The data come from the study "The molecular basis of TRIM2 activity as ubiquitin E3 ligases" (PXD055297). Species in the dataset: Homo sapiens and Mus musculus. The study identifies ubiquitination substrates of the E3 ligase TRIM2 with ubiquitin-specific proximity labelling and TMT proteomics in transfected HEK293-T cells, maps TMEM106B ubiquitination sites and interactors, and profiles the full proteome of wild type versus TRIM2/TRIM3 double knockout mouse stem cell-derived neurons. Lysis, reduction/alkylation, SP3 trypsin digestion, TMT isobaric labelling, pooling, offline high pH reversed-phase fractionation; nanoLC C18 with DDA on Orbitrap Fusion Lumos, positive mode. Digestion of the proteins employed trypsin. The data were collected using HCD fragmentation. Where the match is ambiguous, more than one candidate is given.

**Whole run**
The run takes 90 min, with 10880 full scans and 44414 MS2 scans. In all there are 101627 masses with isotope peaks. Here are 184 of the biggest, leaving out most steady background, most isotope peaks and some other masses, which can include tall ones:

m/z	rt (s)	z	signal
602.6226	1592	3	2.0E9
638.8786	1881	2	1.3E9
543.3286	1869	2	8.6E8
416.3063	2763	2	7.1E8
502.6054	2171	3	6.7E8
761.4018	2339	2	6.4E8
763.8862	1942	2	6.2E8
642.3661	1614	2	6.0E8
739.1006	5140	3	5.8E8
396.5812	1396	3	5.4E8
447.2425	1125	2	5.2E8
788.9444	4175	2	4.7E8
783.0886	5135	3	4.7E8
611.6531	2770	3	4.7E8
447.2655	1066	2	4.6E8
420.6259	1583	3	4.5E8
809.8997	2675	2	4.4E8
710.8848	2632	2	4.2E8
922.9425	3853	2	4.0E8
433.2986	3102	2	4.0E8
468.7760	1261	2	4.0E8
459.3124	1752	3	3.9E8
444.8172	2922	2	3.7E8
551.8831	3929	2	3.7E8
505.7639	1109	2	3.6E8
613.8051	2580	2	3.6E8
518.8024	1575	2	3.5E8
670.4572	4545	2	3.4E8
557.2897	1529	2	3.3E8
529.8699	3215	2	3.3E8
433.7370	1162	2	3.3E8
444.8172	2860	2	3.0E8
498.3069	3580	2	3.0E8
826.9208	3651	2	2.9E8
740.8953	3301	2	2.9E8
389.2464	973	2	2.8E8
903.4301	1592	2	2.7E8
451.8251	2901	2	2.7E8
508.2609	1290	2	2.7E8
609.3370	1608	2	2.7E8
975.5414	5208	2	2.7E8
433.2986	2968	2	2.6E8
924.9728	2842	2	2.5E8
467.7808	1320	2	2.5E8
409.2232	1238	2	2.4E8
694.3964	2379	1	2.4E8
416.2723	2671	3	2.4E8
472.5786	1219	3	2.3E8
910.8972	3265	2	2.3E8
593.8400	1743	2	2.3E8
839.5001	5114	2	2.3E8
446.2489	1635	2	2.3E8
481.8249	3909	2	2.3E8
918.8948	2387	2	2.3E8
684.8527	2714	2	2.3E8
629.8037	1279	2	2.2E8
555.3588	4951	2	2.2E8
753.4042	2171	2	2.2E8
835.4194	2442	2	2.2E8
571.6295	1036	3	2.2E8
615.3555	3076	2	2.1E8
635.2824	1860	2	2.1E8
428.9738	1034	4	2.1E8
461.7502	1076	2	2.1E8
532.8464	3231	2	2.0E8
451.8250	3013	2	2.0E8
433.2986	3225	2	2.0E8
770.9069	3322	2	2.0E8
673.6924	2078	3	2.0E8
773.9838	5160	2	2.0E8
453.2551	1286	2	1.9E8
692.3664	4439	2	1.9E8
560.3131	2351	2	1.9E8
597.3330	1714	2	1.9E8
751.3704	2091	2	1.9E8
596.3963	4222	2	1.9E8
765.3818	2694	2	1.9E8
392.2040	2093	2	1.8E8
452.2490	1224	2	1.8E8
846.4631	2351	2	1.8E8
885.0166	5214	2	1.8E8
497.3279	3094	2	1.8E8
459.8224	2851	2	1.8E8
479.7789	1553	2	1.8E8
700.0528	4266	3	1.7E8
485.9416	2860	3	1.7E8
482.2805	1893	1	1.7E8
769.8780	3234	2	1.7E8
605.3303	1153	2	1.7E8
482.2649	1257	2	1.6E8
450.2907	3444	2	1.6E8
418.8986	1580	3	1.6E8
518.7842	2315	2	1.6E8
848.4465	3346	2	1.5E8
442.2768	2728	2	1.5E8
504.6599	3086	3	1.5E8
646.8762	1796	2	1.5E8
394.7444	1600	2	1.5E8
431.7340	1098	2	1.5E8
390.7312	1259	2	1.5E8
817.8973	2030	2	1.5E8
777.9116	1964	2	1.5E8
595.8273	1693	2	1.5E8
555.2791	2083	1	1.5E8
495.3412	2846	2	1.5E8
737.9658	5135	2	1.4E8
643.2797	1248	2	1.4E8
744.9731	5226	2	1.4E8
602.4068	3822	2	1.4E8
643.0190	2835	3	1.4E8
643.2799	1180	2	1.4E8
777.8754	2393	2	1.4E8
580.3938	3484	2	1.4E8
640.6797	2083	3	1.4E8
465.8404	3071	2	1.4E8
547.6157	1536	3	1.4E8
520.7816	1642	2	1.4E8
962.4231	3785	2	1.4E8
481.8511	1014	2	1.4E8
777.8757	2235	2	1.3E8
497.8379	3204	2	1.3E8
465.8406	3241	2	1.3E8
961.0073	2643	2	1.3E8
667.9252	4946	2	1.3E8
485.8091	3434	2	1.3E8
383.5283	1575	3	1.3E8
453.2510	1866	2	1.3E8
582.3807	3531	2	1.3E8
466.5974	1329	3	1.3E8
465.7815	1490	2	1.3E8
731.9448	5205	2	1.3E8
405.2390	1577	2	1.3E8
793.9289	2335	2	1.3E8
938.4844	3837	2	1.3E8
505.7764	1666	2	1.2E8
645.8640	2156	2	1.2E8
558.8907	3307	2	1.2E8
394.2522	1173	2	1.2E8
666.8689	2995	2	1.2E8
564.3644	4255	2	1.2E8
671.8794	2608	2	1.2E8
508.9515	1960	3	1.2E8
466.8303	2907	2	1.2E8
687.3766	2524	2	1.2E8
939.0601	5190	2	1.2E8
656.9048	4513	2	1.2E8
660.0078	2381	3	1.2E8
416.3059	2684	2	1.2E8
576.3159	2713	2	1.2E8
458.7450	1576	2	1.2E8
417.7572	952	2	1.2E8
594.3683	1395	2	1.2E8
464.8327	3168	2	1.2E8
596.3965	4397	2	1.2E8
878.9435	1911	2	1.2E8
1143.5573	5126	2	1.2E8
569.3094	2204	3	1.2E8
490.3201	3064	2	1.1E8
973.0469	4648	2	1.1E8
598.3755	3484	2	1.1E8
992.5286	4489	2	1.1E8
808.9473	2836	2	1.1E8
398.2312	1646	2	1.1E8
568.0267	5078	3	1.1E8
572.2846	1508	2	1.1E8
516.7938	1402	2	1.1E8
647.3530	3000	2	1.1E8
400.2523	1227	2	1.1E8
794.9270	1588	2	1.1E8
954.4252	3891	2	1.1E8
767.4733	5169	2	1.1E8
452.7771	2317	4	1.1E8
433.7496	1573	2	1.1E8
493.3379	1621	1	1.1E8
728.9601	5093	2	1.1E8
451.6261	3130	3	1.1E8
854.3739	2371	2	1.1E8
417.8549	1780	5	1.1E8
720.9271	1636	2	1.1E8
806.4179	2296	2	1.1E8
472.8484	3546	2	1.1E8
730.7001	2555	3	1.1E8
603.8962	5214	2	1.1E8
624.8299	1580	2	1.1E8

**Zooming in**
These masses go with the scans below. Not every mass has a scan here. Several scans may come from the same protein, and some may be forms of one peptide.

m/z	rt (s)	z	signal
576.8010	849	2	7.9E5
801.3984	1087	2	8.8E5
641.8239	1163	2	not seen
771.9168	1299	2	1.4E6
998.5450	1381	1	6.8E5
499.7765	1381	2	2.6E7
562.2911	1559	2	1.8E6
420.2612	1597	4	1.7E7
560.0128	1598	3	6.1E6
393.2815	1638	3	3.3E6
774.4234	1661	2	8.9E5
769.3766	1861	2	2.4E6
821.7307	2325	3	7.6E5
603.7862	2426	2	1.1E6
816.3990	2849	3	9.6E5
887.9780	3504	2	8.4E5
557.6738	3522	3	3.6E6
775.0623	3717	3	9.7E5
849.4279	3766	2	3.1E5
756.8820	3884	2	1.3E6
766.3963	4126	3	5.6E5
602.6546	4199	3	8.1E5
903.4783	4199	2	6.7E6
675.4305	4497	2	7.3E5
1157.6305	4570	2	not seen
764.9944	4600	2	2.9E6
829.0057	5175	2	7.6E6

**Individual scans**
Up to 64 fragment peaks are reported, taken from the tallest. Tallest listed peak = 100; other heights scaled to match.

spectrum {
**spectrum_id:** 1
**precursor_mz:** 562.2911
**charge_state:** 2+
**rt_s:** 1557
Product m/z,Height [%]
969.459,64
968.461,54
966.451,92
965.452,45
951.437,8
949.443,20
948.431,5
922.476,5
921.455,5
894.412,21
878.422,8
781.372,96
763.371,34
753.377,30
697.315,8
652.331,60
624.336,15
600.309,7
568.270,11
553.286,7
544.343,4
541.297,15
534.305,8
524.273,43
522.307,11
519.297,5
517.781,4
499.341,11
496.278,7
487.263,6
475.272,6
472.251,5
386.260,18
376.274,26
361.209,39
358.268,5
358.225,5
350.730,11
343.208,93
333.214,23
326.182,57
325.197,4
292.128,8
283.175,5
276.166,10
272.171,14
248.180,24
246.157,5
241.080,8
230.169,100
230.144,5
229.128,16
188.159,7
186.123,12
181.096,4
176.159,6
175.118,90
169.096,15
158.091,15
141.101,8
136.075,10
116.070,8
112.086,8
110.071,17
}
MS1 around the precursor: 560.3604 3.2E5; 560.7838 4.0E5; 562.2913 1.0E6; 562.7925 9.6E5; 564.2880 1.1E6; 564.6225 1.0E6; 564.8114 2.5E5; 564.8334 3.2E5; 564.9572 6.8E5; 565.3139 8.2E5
Putative IDs:
1. (tmt)-MYQEPAR | confident, 99%
Source protein: Deoxyguanosine kinase, mitochondrial (Dguok, Q9QX60)
Peaks accounted for:
intact tag: 230.169
b4: 781.372
y3: 343.208
y1: 175.118
b3: 652.331
y3-NH3: 326.182
b2: 524.273
b1: 361.209
y6: 763.371
a4: 753.377
a1: 333.214
y2-NH3: 229.128
int PA: 169.096
a3: 624.336
y1-NH3: 158.091
imm. Y: 136.075
b5: 878.422
int YQ: 292.128
int PA-CO: 141.101
imm. R-NH3: 112.086
y5: 600.309
prec-H2O(2+): 553.286
a2: 496.278
y4: 472.251
y2: 246.157
y3-H2O: 325.197

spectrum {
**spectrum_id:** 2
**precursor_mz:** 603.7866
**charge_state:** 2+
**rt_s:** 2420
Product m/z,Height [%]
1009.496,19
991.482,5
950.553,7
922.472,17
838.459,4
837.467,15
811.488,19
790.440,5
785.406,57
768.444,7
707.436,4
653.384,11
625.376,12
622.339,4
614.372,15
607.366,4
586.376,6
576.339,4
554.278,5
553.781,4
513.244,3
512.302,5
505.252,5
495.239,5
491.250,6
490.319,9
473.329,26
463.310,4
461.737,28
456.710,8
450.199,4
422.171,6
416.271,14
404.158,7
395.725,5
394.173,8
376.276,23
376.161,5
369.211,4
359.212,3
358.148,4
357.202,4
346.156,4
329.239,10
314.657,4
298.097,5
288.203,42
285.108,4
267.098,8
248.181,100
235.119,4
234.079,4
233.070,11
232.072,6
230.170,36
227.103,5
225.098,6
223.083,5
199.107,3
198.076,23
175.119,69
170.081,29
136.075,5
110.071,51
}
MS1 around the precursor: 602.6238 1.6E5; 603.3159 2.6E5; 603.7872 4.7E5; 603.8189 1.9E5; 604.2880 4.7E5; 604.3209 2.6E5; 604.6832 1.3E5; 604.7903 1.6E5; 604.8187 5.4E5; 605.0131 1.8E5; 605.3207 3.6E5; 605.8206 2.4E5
Putative IDs: no peptide assigned

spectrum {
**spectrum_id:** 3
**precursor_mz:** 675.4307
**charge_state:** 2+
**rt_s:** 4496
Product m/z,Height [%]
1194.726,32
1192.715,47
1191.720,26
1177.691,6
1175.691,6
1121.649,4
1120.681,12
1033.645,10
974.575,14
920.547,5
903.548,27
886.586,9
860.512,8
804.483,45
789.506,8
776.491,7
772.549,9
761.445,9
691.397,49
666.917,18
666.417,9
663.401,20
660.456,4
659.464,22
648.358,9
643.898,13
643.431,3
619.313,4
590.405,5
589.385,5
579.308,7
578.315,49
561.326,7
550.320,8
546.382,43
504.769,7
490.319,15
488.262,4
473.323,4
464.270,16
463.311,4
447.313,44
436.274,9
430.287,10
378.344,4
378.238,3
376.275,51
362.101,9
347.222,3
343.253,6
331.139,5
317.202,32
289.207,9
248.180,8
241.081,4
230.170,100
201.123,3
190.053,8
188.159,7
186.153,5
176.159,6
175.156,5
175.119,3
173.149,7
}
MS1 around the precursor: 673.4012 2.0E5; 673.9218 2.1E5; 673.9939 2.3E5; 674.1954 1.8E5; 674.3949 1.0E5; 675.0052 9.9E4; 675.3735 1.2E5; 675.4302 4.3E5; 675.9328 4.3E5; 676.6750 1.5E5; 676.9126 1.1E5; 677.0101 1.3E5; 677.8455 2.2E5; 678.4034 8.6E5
Putative IDs:
1. (tmt)-SFNLIVAK(tmt) | confident, 99%
Source protein: Carnitine O-palmitoyltransferase 2, mitochondrial (Cpt2, P52825)
Peaks accounted for:
intact tag: 230.170
y1: 376.275
b4: 691.397
b3: 578.315
b5: 804.483
y2: 447.313
y3: 546.382
b1: 317.202
b6: 903.548
y4: 659.464
a4: 663.401
prec-NH3(2+): 666.917
b2: 464.270
y2-NH3: 430.287
y6: 886.586
a1: 289.207
y5: 772.549
a2: 436.274
a3: 550.320
a5: 776.491

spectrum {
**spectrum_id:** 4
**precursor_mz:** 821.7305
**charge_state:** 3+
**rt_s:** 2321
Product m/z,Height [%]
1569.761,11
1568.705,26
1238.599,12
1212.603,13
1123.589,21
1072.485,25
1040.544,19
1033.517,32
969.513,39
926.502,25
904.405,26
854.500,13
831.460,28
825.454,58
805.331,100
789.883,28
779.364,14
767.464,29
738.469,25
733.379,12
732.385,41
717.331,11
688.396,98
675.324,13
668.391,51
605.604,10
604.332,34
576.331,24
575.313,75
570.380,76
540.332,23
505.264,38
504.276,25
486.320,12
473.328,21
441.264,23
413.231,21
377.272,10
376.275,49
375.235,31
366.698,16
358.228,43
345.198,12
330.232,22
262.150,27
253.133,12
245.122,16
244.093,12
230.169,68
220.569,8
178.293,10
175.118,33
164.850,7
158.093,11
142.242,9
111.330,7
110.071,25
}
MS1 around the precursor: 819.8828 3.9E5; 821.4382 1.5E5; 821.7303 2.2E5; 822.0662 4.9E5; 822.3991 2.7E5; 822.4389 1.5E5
Putative IDs:
1. (tmt)-QM(ox)VQVSDQDM(ox)NTHLAEISR | confident, 99%
Source protein: Plexin-B2 (Plxnb2, B2RXS4)
Peaks accounted for:
y6: 688.396
y5: 575.313
intact tag: 230.169
y7: 825.454
b4-CH4SO: 668.391
b1: 358.228
b4: 732.385
b7-CH4SO: 969.513
b2: 505.264
b3: 604.332
y1: 175.118
b7: 1033.517
y3: 375.235
b5-CH4SO: 767.464
b5: 831.460
y2: 262.150
y4: 504.276
y8: 926.502
imm. H: 110.071
a3: 576.331
b3-CH4SO: 540.332
b2-CH4SO: 441.264
a1: 330.232
y7(2+): 413.231
y9: 1040.544
y2-NH3: 245.122
b9-CH4SO: 1212.603
int DQ: 244.093
y1-NH3: 158.093

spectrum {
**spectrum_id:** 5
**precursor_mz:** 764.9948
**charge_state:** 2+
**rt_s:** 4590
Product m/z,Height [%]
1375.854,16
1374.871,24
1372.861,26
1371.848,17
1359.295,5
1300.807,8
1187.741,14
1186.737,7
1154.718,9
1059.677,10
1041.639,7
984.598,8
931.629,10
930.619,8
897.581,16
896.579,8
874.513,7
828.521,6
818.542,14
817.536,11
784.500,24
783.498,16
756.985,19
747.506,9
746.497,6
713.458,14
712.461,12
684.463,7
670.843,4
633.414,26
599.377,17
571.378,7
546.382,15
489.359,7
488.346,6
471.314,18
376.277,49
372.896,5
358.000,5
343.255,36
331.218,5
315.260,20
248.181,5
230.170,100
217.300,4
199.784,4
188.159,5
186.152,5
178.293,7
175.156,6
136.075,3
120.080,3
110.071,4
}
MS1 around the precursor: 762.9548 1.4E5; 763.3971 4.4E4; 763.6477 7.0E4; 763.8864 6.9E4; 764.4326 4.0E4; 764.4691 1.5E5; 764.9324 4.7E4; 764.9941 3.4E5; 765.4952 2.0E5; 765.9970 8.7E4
Putative IDs:
1. (tmt)-IQQLAISGLK(tmt) | confident, 99%
Source protein: AP-3 complex subunit mu-1 (Ap3m1, Q9JKC8) (or a close relative)
Peaks accounted for:
intact tag: 230.170
y1: 376.277
b1: 343.255
y4: 633.414
a1: 315.260
b2: 471.314
b3: 599.377
b5: 783.498
y3: 546.382
b4: 712.461
y6: 817.536
b6: 896.579
y7: 930.619
a3: 571.378
y9: 1186.737
a4: 684.463
y2: 489.359
y5: 746.497

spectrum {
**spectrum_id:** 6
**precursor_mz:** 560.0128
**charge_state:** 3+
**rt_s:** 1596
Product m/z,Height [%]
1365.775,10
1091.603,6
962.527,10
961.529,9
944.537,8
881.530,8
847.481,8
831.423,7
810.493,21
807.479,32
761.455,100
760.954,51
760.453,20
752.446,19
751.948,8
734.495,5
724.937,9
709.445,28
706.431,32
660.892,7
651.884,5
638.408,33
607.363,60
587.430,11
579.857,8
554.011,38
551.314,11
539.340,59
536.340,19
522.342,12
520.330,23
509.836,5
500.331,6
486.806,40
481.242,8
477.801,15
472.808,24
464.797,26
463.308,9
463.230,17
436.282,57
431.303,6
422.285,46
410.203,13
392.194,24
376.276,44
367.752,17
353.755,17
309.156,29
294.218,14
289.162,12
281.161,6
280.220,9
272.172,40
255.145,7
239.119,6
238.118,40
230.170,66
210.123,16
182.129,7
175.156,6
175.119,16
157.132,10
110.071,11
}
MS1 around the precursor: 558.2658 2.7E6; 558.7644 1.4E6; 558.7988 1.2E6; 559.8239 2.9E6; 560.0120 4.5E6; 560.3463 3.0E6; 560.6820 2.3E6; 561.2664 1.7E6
Putative IDs:
1. (tmt)-K(tmt)FHTVSGSK(tmt) | confident, 99%
Source protein: Heterogeneous nuclear ribonucleoprotein A/B (Hnrnpab, Q99020)
Peaks accounted for:
intact tag: 230.170
y4: 607.363
b3(2+): 436.282
y1: 376.276
b4(2+): 486.806
prec-H2O(3+): 554.011
y6: 807.479
y5: 706.431
y3: 520.330
b5(2+): 536.340
b2(2+): 367.752
b4-H2O(2+): 477.801
b1(2+): 294.218
b1: 587.430
imm. H: 110.071
y2: 463.308
y7: 944.537
b6(2+): 579.857
y8: 1091.603
b8(2+): 651.884
b2: 734.495

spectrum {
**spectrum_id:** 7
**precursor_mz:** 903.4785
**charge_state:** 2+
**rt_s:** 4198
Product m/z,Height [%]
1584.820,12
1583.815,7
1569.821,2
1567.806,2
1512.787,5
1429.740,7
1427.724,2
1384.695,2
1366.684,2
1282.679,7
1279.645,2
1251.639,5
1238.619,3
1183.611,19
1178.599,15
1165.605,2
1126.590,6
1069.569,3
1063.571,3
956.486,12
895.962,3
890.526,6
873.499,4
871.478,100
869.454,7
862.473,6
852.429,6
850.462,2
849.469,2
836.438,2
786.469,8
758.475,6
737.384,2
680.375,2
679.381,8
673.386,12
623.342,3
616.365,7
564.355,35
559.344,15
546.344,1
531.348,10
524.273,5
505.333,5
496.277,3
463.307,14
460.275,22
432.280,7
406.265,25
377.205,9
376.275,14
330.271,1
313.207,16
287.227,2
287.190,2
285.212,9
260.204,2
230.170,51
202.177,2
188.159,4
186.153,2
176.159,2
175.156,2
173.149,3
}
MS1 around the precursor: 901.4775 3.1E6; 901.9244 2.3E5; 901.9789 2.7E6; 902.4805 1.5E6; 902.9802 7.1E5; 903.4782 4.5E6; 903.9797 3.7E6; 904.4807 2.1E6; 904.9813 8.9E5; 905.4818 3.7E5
Putative IDs:
1. (tmt)-M(ox)FVGGLSW(kyn)DTSK(tmt) | fairly confident, 90%
Source protein: Heterogeneous nuclear ribonucleoprotein A/B (Hnrnpab, Q99020)
Peaks accounted for:
prec-CH4SO(2+): 871.478
intact tag: 230.170
y3: 564.355
b2-CH4SO: 460.275
y9: 1183.611
b3-CH4SO: 559.344
b9-CH4SO: 1178.599
y1: 376.275
y2: 463.307
y6: 956.486
b5-CH4SO: 673.386
b1: 377.205
b6-CH4SO: 786.469
y4: 679.381
y10: 1282.679
y5: 869.454
b4-CH4SO: 616.365
y11: 1429.740
y5-NH3: 852.429
y8: 1126.590
b2: 524.273
b7-CH4SO: 873.499
b3: 623.342
a2: 496.277
y7: 1069.569
b8-CH4SO: 1063.571
b6: 850.462
b10-CH4SO: 1279.645
b5: 737.384
y9-H2O: 1165.605
b11-CH4SO: 1366.684
y3-H2O: 546.344

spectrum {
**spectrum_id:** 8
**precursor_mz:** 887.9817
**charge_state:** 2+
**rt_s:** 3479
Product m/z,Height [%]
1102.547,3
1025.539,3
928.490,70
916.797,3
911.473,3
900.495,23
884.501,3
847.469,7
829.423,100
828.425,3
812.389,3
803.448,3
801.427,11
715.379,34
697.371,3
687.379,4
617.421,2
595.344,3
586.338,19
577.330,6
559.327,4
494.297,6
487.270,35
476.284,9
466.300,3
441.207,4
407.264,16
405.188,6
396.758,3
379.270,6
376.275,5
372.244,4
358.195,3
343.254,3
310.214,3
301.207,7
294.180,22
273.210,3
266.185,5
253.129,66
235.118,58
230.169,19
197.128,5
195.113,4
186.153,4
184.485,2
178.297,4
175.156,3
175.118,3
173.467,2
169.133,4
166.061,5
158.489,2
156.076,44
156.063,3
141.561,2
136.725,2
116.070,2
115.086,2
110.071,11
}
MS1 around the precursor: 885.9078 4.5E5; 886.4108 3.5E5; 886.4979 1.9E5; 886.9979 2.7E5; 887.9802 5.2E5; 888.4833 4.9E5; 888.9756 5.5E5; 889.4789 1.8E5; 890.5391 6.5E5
Putative IDs:
1. (tmt)-AADVENVPPVISTPH | confident, 99%
Source protein: AP-3 complex subunit mu-1 (Ap3m1, Q9JKC8)
Peaks accounted for:
b6: 829.423
b7: 928.490
y2: 253.129
y2-H2O: 235.118
y1: 156.076
b3: 487.270
b5: 715.379
a7: 900.495
int VPP: 294.180
intact tag: 230.169
b4: 586.338
int PPVI: 407.264
a6: 801.427
imm. H: 110.071
y8: 847.469
b1: 301.207
int PPVIS: 494.297
int VP: 197.128
b2: 372.244
int VP-CO: 169.133
y4: 441.207
int PP: 195.113
b5-H2O: 697.371
b6-NH3: 812.389
int PPVIST: 595.344
b8: 1025.539
a1: 273.210

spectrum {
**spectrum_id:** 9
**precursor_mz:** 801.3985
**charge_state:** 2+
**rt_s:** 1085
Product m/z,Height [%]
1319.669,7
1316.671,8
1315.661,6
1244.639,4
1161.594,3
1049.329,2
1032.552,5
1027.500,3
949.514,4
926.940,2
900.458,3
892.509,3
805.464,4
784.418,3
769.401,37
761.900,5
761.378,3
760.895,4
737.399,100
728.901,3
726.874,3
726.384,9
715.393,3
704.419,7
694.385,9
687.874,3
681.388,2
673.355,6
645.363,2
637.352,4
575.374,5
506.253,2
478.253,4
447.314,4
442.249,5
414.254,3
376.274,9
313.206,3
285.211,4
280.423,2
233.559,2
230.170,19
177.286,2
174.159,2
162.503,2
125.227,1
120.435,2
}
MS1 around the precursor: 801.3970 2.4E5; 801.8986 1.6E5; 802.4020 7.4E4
Putative IDs:
1. (tmt)-M(ox)EM(ox)GSTEQAK(tmt) | fairly confident, 90%
Source protein: Chromosome alignment-maintaining phosphoprotein 1 (Champ1, Q8K327)
Peaks accounted for:
prec-CH4SO(2+): 769.401
intact tag: 230.170
y1: 376.274
y4: 704.419
y3: 575.374
b2-CH4SO: 442.249
y8-CH4SO: 1032.552
y7: 949.514
y5: 805.464
a2: 478.253
y2: 447.314
y6: 892.509
y9-CH4SO: 1161.594
b2: 506.253

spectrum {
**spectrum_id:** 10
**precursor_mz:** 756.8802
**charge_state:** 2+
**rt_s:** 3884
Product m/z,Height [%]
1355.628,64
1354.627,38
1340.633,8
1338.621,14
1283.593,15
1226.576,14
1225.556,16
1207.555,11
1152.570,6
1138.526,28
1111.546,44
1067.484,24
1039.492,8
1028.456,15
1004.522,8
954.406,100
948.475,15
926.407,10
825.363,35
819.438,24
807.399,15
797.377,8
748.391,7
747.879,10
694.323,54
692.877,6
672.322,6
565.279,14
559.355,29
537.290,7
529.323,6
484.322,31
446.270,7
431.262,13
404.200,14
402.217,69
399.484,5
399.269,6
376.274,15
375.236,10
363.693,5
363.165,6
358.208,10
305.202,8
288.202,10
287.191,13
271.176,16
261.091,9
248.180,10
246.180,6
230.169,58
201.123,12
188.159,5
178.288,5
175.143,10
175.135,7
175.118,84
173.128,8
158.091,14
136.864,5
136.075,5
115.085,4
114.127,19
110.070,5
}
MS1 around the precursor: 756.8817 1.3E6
Putative IDs:
1. (tmt)-GDYEMEIASLR | confident, 99%
Source protein: Coiled-coil domain-containing protein 136 (Ccdc136, Q3TVA9)
Peaks accounted for:
b6: 954.406
y1: 175.118
b2: 402.217
intact tag: 230.169
b4: 694.323
y9: 1111.546
b5: 825.363
y5: 559.355
b8: 1138.526
y7: 819.438
b7: 1067.484
y2-NH3: 271.176
b9: 1225.556
y8: 948.475
b3: 565.279
y1-NH3: 158.091
y10: 1226.576
b1: 287.191
int SL: 201.123
b9-H2O: 1207.555
y3: 375.236
prec-H2O(2+): 747.879
a6: 926.407
y3-NH3: 358.208
y2: 288.202
int EM: 261.091
int SL-CO: 173.128
a7: 1039.492
y4: 446.270
a3: 537.290
imm. Y: 136.075

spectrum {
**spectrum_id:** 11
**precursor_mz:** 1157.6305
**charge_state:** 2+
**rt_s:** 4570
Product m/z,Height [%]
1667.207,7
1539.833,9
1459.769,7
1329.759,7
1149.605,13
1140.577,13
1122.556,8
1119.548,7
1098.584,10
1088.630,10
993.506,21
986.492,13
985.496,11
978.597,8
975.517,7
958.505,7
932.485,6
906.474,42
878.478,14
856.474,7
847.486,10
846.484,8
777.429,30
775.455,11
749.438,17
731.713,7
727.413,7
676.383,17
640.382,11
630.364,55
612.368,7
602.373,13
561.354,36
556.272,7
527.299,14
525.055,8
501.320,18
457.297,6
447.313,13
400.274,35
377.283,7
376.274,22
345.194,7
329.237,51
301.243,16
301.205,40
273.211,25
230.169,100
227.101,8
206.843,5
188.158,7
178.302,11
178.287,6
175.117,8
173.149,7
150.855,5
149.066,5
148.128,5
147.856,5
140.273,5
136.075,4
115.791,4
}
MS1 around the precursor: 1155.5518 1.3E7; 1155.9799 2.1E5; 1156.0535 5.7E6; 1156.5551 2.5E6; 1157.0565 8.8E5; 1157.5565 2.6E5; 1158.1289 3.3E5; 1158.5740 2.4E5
Putative IDs:
1. (tmt)-APELSEEIQLEAVDNAK(tmt) | confident, 99%
Source protein: Chromosome alignment-maintaining phosphoprotein 1 (Champ1, Q8K327)
Peaks accounted for:
intact tag: 230.169
b1: 301.205
y3: 561.354
a1: 273.211
y1: 376.274
y4: 676.383
b3: 527.299
y2: 447.313
b7 13C: 986.492
b4: 640.382
b7: 985.496
y5: 775.455
y8: 1088.630
b8: 1098.584
b12: 1539.833
y6: 846.484
y7: 975.517
b6: 856.474
y10: 1329.759
b5: 727.413
y7-NH3: 958.505

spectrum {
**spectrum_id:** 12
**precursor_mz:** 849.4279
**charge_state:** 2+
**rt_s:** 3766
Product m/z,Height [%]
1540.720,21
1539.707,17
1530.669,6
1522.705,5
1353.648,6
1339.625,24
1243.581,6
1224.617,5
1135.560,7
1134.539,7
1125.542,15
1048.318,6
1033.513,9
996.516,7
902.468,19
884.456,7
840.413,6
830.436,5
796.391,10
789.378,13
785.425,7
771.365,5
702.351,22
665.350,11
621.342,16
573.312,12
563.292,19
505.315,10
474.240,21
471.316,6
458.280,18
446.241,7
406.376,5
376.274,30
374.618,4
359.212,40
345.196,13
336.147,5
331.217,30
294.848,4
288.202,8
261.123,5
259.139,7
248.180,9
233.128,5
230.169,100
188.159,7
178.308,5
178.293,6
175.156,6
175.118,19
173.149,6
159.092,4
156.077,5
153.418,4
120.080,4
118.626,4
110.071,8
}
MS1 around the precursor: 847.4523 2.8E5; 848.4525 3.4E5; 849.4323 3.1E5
Putative IDs:
1. (tmt)-DEVESLMC(cam)EK(tmt) | confident, 99%
Source protein: Serine/threonine-protein kinase N1 (Pkn1, P70268)
Peaks accounted for:
intact tag: 230.169
y1: 376.274
b4: 702.351
b2: 474.240
b6: 902.468
y7: 1125.542
b1: 345.196
b5: 789.378
b3: 573.312
y3: 665.350
y4: 796.391
y2: 505.315
b7: 1033.513
y6: 996.516
b6-H2O: 884.456
a2: 446.241
prec-H2O(2+): 840.413
y9: 1353.648
b5-H2O: 771.365
y8: 1224.617

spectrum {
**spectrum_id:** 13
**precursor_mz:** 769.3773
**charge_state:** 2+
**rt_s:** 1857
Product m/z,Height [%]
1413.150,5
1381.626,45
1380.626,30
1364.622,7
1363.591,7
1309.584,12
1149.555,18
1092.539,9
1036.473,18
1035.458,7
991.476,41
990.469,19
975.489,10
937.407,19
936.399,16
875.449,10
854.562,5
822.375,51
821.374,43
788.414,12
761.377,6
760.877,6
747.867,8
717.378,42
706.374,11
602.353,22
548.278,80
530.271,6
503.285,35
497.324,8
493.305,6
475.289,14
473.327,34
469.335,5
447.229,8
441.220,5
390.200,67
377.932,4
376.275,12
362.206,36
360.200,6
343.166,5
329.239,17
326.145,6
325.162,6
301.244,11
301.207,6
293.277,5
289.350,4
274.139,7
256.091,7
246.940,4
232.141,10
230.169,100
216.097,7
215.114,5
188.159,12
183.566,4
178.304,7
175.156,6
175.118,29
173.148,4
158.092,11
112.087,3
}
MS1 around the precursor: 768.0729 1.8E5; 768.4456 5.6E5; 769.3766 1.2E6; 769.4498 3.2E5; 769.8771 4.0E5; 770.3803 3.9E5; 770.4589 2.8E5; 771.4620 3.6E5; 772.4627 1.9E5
Putative IDs:
1. (tmt)-C(cam)LVDASDTSQGR | confident, 99%
Source protein: NAD(+) hydrolase SARM1 (Sarm1, Q6PDS3)
Peaks accounted for:
intact tag: 230.169
y5: 548.278
b1: 390.200
y8: 821.374
b4: 717.378
a1: 362.206
b2: 503.285
y1: 175.118
b3: 602.353
b7: 990.469
y9: 936.399
a2: 475.289
b5: 788.414
y1-NH3: 158.092
b6: 875.449
y2: 232.141
y4: 447.229
int SQ: 216.097
y5-H2O: 530.271
y3: 360.200
y2-NH3: 215.114
imm. R-NH3: 112.087

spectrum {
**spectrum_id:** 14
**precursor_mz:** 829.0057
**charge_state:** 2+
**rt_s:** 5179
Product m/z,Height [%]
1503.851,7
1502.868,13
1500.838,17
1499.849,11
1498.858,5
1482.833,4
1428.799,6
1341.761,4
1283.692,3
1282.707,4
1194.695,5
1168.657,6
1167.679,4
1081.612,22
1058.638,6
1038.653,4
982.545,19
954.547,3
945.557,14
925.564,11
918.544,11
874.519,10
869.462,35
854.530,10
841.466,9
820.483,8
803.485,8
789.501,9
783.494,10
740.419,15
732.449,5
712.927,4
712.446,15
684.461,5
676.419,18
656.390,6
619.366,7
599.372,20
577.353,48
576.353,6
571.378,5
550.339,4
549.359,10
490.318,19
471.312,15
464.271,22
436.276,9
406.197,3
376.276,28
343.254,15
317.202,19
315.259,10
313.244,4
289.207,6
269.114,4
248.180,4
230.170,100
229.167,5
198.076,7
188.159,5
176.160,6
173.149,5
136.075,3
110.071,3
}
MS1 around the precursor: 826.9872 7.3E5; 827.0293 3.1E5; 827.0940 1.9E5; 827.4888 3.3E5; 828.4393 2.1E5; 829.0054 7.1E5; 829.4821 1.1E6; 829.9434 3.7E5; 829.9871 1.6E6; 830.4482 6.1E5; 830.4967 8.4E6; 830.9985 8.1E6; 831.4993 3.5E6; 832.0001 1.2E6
Putative IDs:
1. (tmt)-LQQIAAALENK(tmt) | confident, 99%
Source protein: Plexin-B2 (Plxnb2, B2RXS4)
Peaks accounted for:
intact tag: 230.170
y1: 376.276
y7-H2O(2+): 464.271
b3: 599.372
y2: 490.318
b1: 343.254
b2: 471.312
b4: 712.446
y7: 945.557
b7: 925.564
b6: 854.530
a1: 315.259
y6: 874.519
b5: 783.494
prec-NH3(2+): 820.483
y5: 803.485
y3: 619.366
y8: 1058.638
y4: 732.449
a4: 684.461
a3: 571.378
b8: 1038.653
b9: 1167.679

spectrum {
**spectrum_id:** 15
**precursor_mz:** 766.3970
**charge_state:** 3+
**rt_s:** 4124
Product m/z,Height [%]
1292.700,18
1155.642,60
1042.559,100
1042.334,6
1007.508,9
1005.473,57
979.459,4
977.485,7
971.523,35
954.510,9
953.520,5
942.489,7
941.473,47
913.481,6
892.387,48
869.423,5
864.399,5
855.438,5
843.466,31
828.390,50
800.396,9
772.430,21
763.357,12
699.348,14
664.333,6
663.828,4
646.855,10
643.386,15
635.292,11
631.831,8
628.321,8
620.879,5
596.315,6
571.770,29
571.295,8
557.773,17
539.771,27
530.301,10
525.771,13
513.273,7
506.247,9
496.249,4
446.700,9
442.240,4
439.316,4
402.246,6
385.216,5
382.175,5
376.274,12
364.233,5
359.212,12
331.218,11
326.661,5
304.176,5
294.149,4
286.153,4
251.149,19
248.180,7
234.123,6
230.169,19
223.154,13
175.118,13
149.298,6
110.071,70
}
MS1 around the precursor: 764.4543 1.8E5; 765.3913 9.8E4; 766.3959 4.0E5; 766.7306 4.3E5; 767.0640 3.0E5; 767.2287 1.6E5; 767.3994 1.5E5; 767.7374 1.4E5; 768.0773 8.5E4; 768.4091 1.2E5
Putative IDs:
1. (tmt)-EM(ox)EQELHLAQAEIQNLR | confident, 99%
Source protein: Coiled-coil domain-containing protein 136 (Ccdc136, Q3TVA9)
Peaks accounted for:
y9: 1042.559
imm. H: 110.071
y10: 1155.642
b6: 1005.473
b5-CH4SO: 828.390
b5: 892.387
b6-CH4SO: 941.473
y8: 971.523
y7: 843.466
b7(2+): 571.770
y6: 772.430
int LH: 251.149
intact tag: 230.169
y11: 1292.700
y5: 643.386
b4-CH4SO: 699.348
int LH-CO: 223.154
y1: 175.118
b1: 359.212
b3: 635.292
a1: 331.218
y4: 530.301
y11(2+): 646.855
b2: 506.247
b3-CH4SO: 571.295
a6: 977.485
y4-NH3: 513.273
b9(2+) 13C: 664.333
y3: 402.246
a5: 864.399
y8-H2O: 953.520
y3-NH3: 385.216
int LHL: 364.233
b9(2+): 663.828

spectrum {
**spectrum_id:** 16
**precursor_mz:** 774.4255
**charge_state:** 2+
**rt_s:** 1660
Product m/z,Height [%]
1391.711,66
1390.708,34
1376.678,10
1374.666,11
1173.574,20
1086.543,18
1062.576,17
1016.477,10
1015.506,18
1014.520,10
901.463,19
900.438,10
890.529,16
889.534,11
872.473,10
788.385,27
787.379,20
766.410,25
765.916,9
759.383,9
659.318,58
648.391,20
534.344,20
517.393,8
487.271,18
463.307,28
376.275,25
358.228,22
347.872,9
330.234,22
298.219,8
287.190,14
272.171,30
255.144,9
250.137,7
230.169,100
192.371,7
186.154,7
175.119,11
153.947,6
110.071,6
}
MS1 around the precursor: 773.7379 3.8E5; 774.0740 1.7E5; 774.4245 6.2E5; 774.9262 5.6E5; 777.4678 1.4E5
Putative IDs:
1. (tmt)-GAEGDQINASK(tmt) | confident, 99%
Source protein: Heterogeneous nuclear ribonucleoprotein A/B (Hnrnpab, Q99020)
Peaks accounted for:
intact tag: 230.169
b5: 659.318
y2: 463.307
y1: 376.275
a2: 330.234
b2: 358.228
y4: 648.391
y3: 534.344
b6: 787.379
b3: 487.271
b1: 287.190
y6: 889.534
prec-NH3(2+): 765.916
a6: 759.383

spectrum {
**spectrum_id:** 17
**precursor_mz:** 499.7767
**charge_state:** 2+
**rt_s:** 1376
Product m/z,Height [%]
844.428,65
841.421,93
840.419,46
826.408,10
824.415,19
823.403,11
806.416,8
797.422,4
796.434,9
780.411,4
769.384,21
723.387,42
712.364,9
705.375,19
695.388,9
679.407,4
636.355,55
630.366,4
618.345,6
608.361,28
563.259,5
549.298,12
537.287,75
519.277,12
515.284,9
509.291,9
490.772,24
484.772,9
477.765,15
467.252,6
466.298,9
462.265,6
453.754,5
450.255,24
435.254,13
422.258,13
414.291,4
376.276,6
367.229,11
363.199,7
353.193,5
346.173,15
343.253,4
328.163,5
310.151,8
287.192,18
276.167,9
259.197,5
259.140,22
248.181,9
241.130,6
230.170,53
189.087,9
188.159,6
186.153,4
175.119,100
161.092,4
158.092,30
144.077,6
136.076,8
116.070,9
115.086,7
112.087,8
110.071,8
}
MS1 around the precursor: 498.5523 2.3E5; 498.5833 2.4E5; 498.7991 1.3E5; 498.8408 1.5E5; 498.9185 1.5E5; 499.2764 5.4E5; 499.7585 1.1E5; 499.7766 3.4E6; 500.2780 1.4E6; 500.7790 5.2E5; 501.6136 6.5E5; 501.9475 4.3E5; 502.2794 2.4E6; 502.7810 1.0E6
Putative IDs:
1. (tmt)-GYSVSTR | confident, 99%
Source protein: Plexin-B2 (Plxnb2, B2RXS4)
Peaks accounted for:
y1: 175.119
b3: 537.287
b4: 636.355
intact tag: 230.170
b5: 723.387
y1-NH3: 158.092
a4: 608.361
prec-H2O(2+): 490.772
b2: 450.255
y2-NH3: 259.140
b5-H2O: 705.375
b1: 287.192
y3-NH3: 346.173
a2: 422.258
y5: 549.298
b3-H2O: 519.277
y6: 712.364
int ST: 189.087
a5: 695.388
y2: 276.167
a3: 509.291
imm. Y: 136.076
imm. R-NH3: 112.087
y3: 363.199
b4-H2O: 618.345
y4: 462.265
a1: 259.197
int ST-CO: 161.092

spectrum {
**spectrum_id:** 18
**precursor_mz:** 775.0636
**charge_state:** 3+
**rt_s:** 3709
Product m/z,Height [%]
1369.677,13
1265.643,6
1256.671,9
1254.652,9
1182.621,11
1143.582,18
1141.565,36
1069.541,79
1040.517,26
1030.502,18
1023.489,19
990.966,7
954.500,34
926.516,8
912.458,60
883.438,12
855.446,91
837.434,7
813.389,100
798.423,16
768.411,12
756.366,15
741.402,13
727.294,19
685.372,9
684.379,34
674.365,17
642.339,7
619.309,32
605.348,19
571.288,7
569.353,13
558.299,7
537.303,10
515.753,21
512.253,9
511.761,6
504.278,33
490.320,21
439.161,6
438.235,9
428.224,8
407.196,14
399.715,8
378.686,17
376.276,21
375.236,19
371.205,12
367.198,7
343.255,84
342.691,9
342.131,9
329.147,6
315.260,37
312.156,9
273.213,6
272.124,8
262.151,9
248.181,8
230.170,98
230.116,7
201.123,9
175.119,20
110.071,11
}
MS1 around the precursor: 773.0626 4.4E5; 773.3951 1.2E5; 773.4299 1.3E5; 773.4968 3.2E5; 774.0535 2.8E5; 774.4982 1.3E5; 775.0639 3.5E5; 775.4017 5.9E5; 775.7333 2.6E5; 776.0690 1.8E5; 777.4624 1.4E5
Putative IDs:
1. (tmt)-IPEDGGGVDLTQVGHDELSR | confident, 99%
Source protein: Zinc finger and BTB domain containing 10 (Zbtb10, E9Q8X5)
Peaks accounted for:
y7: 813.389
intact tag: 230.170
b7: 855.446
b1: 343.255
b9: 1069.541
y8: 912.458
a1: 315.260
y10: 1141.565
b4: 684.379
y4: 504.278
y5: 619.309
y9: 1040.517
y1: 175.119
y3: 375.236
y9-NH3: 1023.489
y6(2+): 378.686
b6: 798.423
y6: 756.366
y7(2+): 407.196
y12: 1369.677
b5: 741.402
b3: 569.353
b10: 1182.621
imm. H: 110.071
int LS: 201.123
y2: 262.151
int PED: 342.131
y11: 1254.652
y9-NH3(2+): 512.253
int GVD: 272.124
y19(2+): 990.966
y10(2+): 571.288
b7-H2O: 837.434
int TQ: 230.116
int GHDE: 439.161
y9-H2O(2+): 511.761
int GGVD: 329.147

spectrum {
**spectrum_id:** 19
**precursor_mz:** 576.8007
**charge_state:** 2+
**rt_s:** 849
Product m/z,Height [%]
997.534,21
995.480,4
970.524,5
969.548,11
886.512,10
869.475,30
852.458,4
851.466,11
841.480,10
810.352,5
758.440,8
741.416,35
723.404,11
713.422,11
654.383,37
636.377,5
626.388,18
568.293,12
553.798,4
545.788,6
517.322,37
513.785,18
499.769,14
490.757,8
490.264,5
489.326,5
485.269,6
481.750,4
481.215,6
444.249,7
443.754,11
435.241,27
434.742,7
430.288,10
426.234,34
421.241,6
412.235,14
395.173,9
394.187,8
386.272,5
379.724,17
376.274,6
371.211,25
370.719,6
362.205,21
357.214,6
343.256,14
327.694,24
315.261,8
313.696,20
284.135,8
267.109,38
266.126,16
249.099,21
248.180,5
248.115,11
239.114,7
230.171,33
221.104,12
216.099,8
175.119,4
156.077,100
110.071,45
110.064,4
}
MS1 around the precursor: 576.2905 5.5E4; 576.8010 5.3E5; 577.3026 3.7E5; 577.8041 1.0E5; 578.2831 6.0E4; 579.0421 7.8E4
Putative IDs:
1. (tmt)-LSHASSGAGH | leaning, 80%
Source protein: Rap1 GTPase-activating protein 2 (RAP1GAP2, Q684P5, Homo sapiens), if the peptide is right
Peaks accounted for:
y1: 156.077
imm. H: 110.071
b7-H2O(2+): 426.234
intact tag: 230.171
b7: 869.475
b7(2+): 435.241
b9: 997.534
y3-H2O: 266.126
b1: 343.256
prec-NH3(2+): 568.293
b7-H2O: 851.466
b2: 430.288
a7: 841.480
int SGA: 216.099
y3: 284.135
a1: 315.261
b9-H2O(2+): 490.264
y9: 810.352

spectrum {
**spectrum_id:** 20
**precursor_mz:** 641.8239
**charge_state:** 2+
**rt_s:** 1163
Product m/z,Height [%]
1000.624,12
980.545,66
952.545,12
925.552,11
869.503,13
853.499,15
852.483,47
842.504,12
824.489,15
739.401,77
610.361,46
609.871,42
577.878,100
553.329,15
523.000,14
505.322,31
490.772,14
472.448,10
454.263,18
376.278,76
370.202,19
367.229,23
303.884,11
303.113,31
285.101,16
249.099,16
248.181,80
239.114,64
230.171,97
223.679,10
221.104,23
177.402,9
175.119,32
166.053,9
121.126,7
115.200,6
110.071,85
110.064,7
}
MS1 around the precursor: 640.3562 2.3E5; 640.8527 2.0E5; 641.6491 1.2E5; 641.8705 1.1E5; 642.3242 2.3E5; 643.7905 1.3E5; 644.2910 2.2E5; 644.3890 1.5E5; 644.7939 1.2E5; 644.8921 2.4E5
Putative IDs:
1. (tmt)-HSVGELQHM(ox) | confident, 99%
Source protein: Carnitine O-palmitoyltransferase 2, mitochondrial (Cpt2, P52825)
Peaks accounted for:
intact tag: 230.171
imm. H: 110.071
b5: 739.401
b7: 980.545
y2-CH4SO: 239.114
b6: 852.483
b4: 610.361
y2: 303.113
b1: 367.229
b5(2+): 370.202
b2: 454.263
y2-H2O: 285.101
b3: 553.329
a6: 824.489
b7(2+): 490.772
a7: 952.545
y1: 166.053

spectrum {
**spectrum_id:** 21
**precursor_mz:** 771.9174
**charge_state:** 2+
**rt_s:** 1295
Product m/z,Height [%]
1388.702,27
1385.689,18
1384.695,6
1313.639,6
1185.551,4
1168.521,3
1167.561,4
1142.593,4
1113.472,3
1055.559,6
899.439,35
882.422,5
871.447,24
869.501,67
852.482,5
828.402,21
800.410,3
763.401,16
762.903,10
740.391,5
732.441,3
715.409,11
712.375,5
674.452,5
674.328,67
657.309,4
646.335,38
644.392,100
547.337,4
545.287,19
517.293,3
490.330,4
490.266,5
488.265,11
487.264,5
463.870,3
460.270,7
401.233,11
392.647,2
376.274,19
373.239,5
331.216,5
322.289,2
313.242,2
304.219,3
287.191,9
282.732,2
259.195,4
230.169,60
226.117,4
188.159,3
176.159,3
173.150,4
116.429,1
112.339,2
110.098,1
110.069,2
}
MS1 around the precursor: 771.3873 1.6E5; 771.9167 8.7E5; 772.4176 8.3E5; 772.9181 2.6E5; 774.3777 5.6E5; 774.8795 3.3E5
Putative IDs:
1. (tmt)-GNSGEPGAPGNK(tmt) | confident, 99%
Source protein: Collagen alpha-1(I) chain (Col1a1, P11087)
Peaks accounted for:
y4: 644.392
y7: 869.501
b5: 674.328
intact tag: 230.169
a5: 646.335
b8: 899.439
a8: 871.447
b7: 828.402
y1: 376.274
b4: 545.287
prec-NH3(2+): 763.401
b2: 401.233
b3: 488.265
prec-H2O(2+): 762.903
b1: 287.191
a3: 460.270
y9: 1055.559
y7-NH3: 852.482
a2: 373.239
y10: 1142.593
b11: 1167.561
y3: 547.337
a1: 259.195
int PGA: 226.117
a4: 517.293
a7: 800.410

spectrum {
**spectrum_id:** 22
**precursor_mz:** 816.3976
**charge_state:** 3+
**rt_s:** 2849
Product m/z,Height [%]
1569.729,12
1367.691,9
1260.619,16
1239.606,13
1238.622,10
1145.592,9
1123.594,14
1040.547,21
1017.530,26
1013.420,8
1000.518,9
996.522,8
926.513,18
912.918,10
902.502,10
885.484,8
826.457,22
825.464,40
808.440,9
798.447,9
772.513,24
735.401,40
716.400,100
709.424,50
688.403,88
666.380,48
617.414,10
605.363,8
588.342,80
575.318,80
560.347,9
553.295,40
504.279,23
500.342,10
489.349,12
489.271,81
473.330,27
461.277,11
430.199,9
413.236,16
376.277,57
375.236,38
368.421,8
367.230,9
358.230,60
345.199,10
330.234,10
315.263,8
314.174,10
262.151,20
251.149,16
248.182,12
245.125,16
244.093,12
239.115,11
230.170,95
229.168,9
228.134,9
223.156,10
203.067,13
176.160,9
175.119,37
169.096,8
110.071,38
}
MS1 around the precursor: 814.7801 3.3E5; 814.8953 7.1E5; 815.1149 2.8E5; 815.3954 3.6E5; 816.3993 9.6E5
Relative to scan 4, this peptide measures about 16.00 Da lighter. The peaks in common include scan 4's y3, y4, y5, y6, y7, y7(2+), y8 and y9. Moved by the same mass: scan 4's b2 to 489.271, b3 to 588.342, b4 to 716.400, b7 to 1017.530.
Putative IDs:
1. (tmt)-QMVQVSDQDM(ox)NTHLAEISR | confident, 99%
Source protein: Plexin-B2 (Plxnb2, B2RXS4)
Peaks accounted for:
b4: 716.400
intact tag: 230.170
y6: 688.403
b2: 489.271
y5: 575.318
b3: 588.342
b1: 358.230
y7: 825.464
y3: 375.236
imm. H: 110.071
y1: 175.119
b7: 1017.530
y4: 504.279
y9: 1040.547
y2: 262.151
y8: 926.513
b9: 1260.619
y7(2+): 413.236
y2-NH3: 245.125
int HL: 251.149
y10-CH4SO: 1123.594
int SD: 203.067
int DQ: 244.093
a2: 461.277
int TH: 239.115
b6: 902.502
int HL-CO: 223.156
a1: 330.234
y11-CH4SO: 1238.622
int LAE: 314.174
b8: 1145.592
int VQ: 228.134
b5-NH3: 798.447
a3: 560.347
y7-NH3: 808.440
int QVSD: 430.199
b6-NH3: 885.484

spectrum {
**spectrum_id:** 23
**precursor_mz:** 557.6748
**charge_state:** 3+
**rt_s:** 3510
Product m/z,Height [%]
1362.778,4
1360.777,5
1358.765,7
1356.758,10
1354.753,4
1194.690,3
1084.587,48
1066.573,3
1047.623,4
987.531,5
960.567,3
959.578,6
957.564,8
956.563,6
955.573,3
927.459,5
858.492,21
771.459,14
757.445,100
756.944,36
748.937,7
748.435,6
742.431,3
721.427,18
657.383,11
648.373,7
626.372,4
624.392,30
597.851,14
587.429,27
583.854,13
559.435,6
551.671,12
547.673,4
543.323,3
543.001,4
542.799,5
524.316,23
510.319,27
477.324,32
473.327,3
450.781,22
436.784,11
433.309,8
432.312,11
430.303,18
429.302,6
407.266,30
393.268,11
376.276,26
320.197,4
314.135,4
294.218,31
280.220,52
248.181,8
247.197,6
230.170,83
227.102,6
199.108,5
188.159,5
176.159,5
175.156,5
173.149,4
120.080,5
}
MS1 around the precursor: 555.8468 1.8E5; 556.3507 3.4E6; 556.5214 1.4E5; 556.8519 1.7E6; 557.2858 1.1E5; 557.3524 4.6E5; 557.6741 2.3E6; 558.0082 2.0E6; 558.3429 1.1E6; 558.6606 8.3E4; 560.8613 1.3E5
Putative IDs:
1. (tmt)-K(tmt)PESFFTK(tmt) | confident, 99%
Source protein: SUMO-activating enzyme subunit 1 (Sae1, Q9R1T2)
Peaks accounted for:
intact tag: 230.170
y7: 1084.587
y2: 477.324
b1(2+): 294.218
b3(2+): 407.266
y3: 624.392
b1: 587.429
y1: 376.276
b5(2+): 524.316
b4(2+): 450.781
y5: 858.492
b6(2+): 597.851
y4: 771.459
prec-H2O(3+): 551.671
b7(2+): 648.373
a1: 559.435
int PE: 227.102
int PE-CO: 199.108
imm. F: 120.080
y6: 987.531
y7(2+): 542.799
int PES: 314.135
b5: 1047.623
y7-H2O: 1066.573
b6: 1194.690

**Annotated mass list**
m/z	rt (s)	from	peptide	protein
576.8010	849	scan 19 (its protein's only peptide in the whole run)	(tmt)-LSHASSGAGH (uncertain)	RAP1GAP2, if the peptide is right (rests on one peptide)
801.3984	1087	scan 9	(tmt)-M(ox)EM(ox)GSTEQAK(tmt)	Champ1
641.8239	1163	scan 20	(tmt)-HSVGELQHM(ox)	Cpt2
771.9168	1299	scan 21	(tmt)-GNSGEPGAPGNK(tmt)	Col1a1
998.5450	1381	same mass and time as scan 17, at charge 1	(tmt)-GYSVSTR	Plxnb2
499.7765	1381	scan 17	(tmt)-GYSVSTR	Plxnb2
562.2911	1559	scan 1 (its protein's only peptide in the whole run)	(tmt)-MYQEPAR	Dguok (rests on one peptide)
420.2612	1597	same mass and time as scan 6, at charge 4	(tmt)-K(tmt)FHTVSGSK(tmt)	Hnrnpab
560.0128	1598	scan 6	(tmt)-K(tmt)FHTVSGSK(tmt)	Hnrnpab
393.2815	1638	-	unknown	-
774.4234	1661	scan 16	(tmt)-GAEGDQINASK(tmt)	Hnrnpab
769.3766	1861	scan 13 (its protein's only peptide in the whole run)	(tmt)-C(cam)LVDASDTSQGR	Sarm1 (rests on one peptide)
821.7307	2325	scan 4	(tmt)-QM(ox)VQVSDQDM(ox)NTHLAEISR	Plxnb2
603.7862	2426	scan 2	unknown	-
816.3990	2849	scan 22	(tmt)-QMVQVSDQDM(ox)NTHLAEISR	Plxnb2
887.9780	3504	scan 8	(tmt)-AADVENVPPVISTPH	Ap3m1
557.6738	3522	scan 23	(tmt)-K(tmt)PESFFTK(tmt)	Sae1
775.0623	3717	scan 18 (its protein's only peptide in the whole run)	(tmt)-IPEDGGGVDLTQVGHDELSR	Zbtb10 (rests on one peptide)
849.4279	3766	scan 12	(tmt)-DEVESLMC(cam)EK(tmt)	Pkn1
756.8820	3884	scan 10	(tmt)-GDYEMEIASLR	Ccdc136
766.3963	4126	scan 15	(tmt)-EM(ox)EQELHLAQAEIQNLR	Ccdc136
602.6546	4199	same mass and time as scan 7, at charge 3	(tmt)-M(ox)FVGGLSW(kyn)DTSK(tmt)	Hnrnpab
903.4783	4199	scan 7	(tmt)-M(ox)FVGGLSW(kyn)DTSK(tmt)	Hnrnpab
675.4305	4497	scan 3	(tmt)-SFNLIVAK(tmt)	Cpt2
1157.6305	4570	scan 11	(tmt)-APELSEEIQLEAVDNAK(tmt)	Champ1
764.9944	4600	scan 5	(tmt)-IQQLAISGLK(tmt)	Ap3m1 (or a close relative)
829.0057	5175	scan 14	(tmt)-LQQIAAALENK(tmt)	Plxnb2

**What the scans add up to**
- Scans 3 and 20: 2 peptides of Carnitine O-palmitoyltransferase 2, mitochondrial (Cpt2, P52825). These scans cover residues 355-362 and 523-531 of its 658 residues.
- Scans 4, 14, 17 and 22: 3 peptides of Plexin-B2 (Plxnb2, B2RXS4). These scans cover residues 854-860, 1765-1783 and 1828-1838 of its 1842 residues.
- Scans 5 and 8: 2 peptides of AP-3 complex subunit mu-1 (Ap3m1, Q9JKC8). These scans cover residues 39-53 and 379-388 of its 418 residues. 1 of the peptides could also come from a close relative.
- Scans 6, 7 and 16: 3 peptides of Heterogeneous nuclear ribonucleoprotein A/B (Hnrnpab, Q99020). These scans cover residues 59-69, 77-88 and 220-228 of its 285 residues.
- Scans 9 and 11: 2 peptides of Chromosome alignment-maintaining phosphoprotein 1 (Champ1, Q8K327). These scans cover residues 565-581 and 661-670 of its 802 residues.
- Scans 10 and 15: 2 peptides of Coiled-coil domain-containing protein 136 (Ccdc136, Q3TVA9). These scans cover residues 136-152 and 188-198 of its 1136 residues.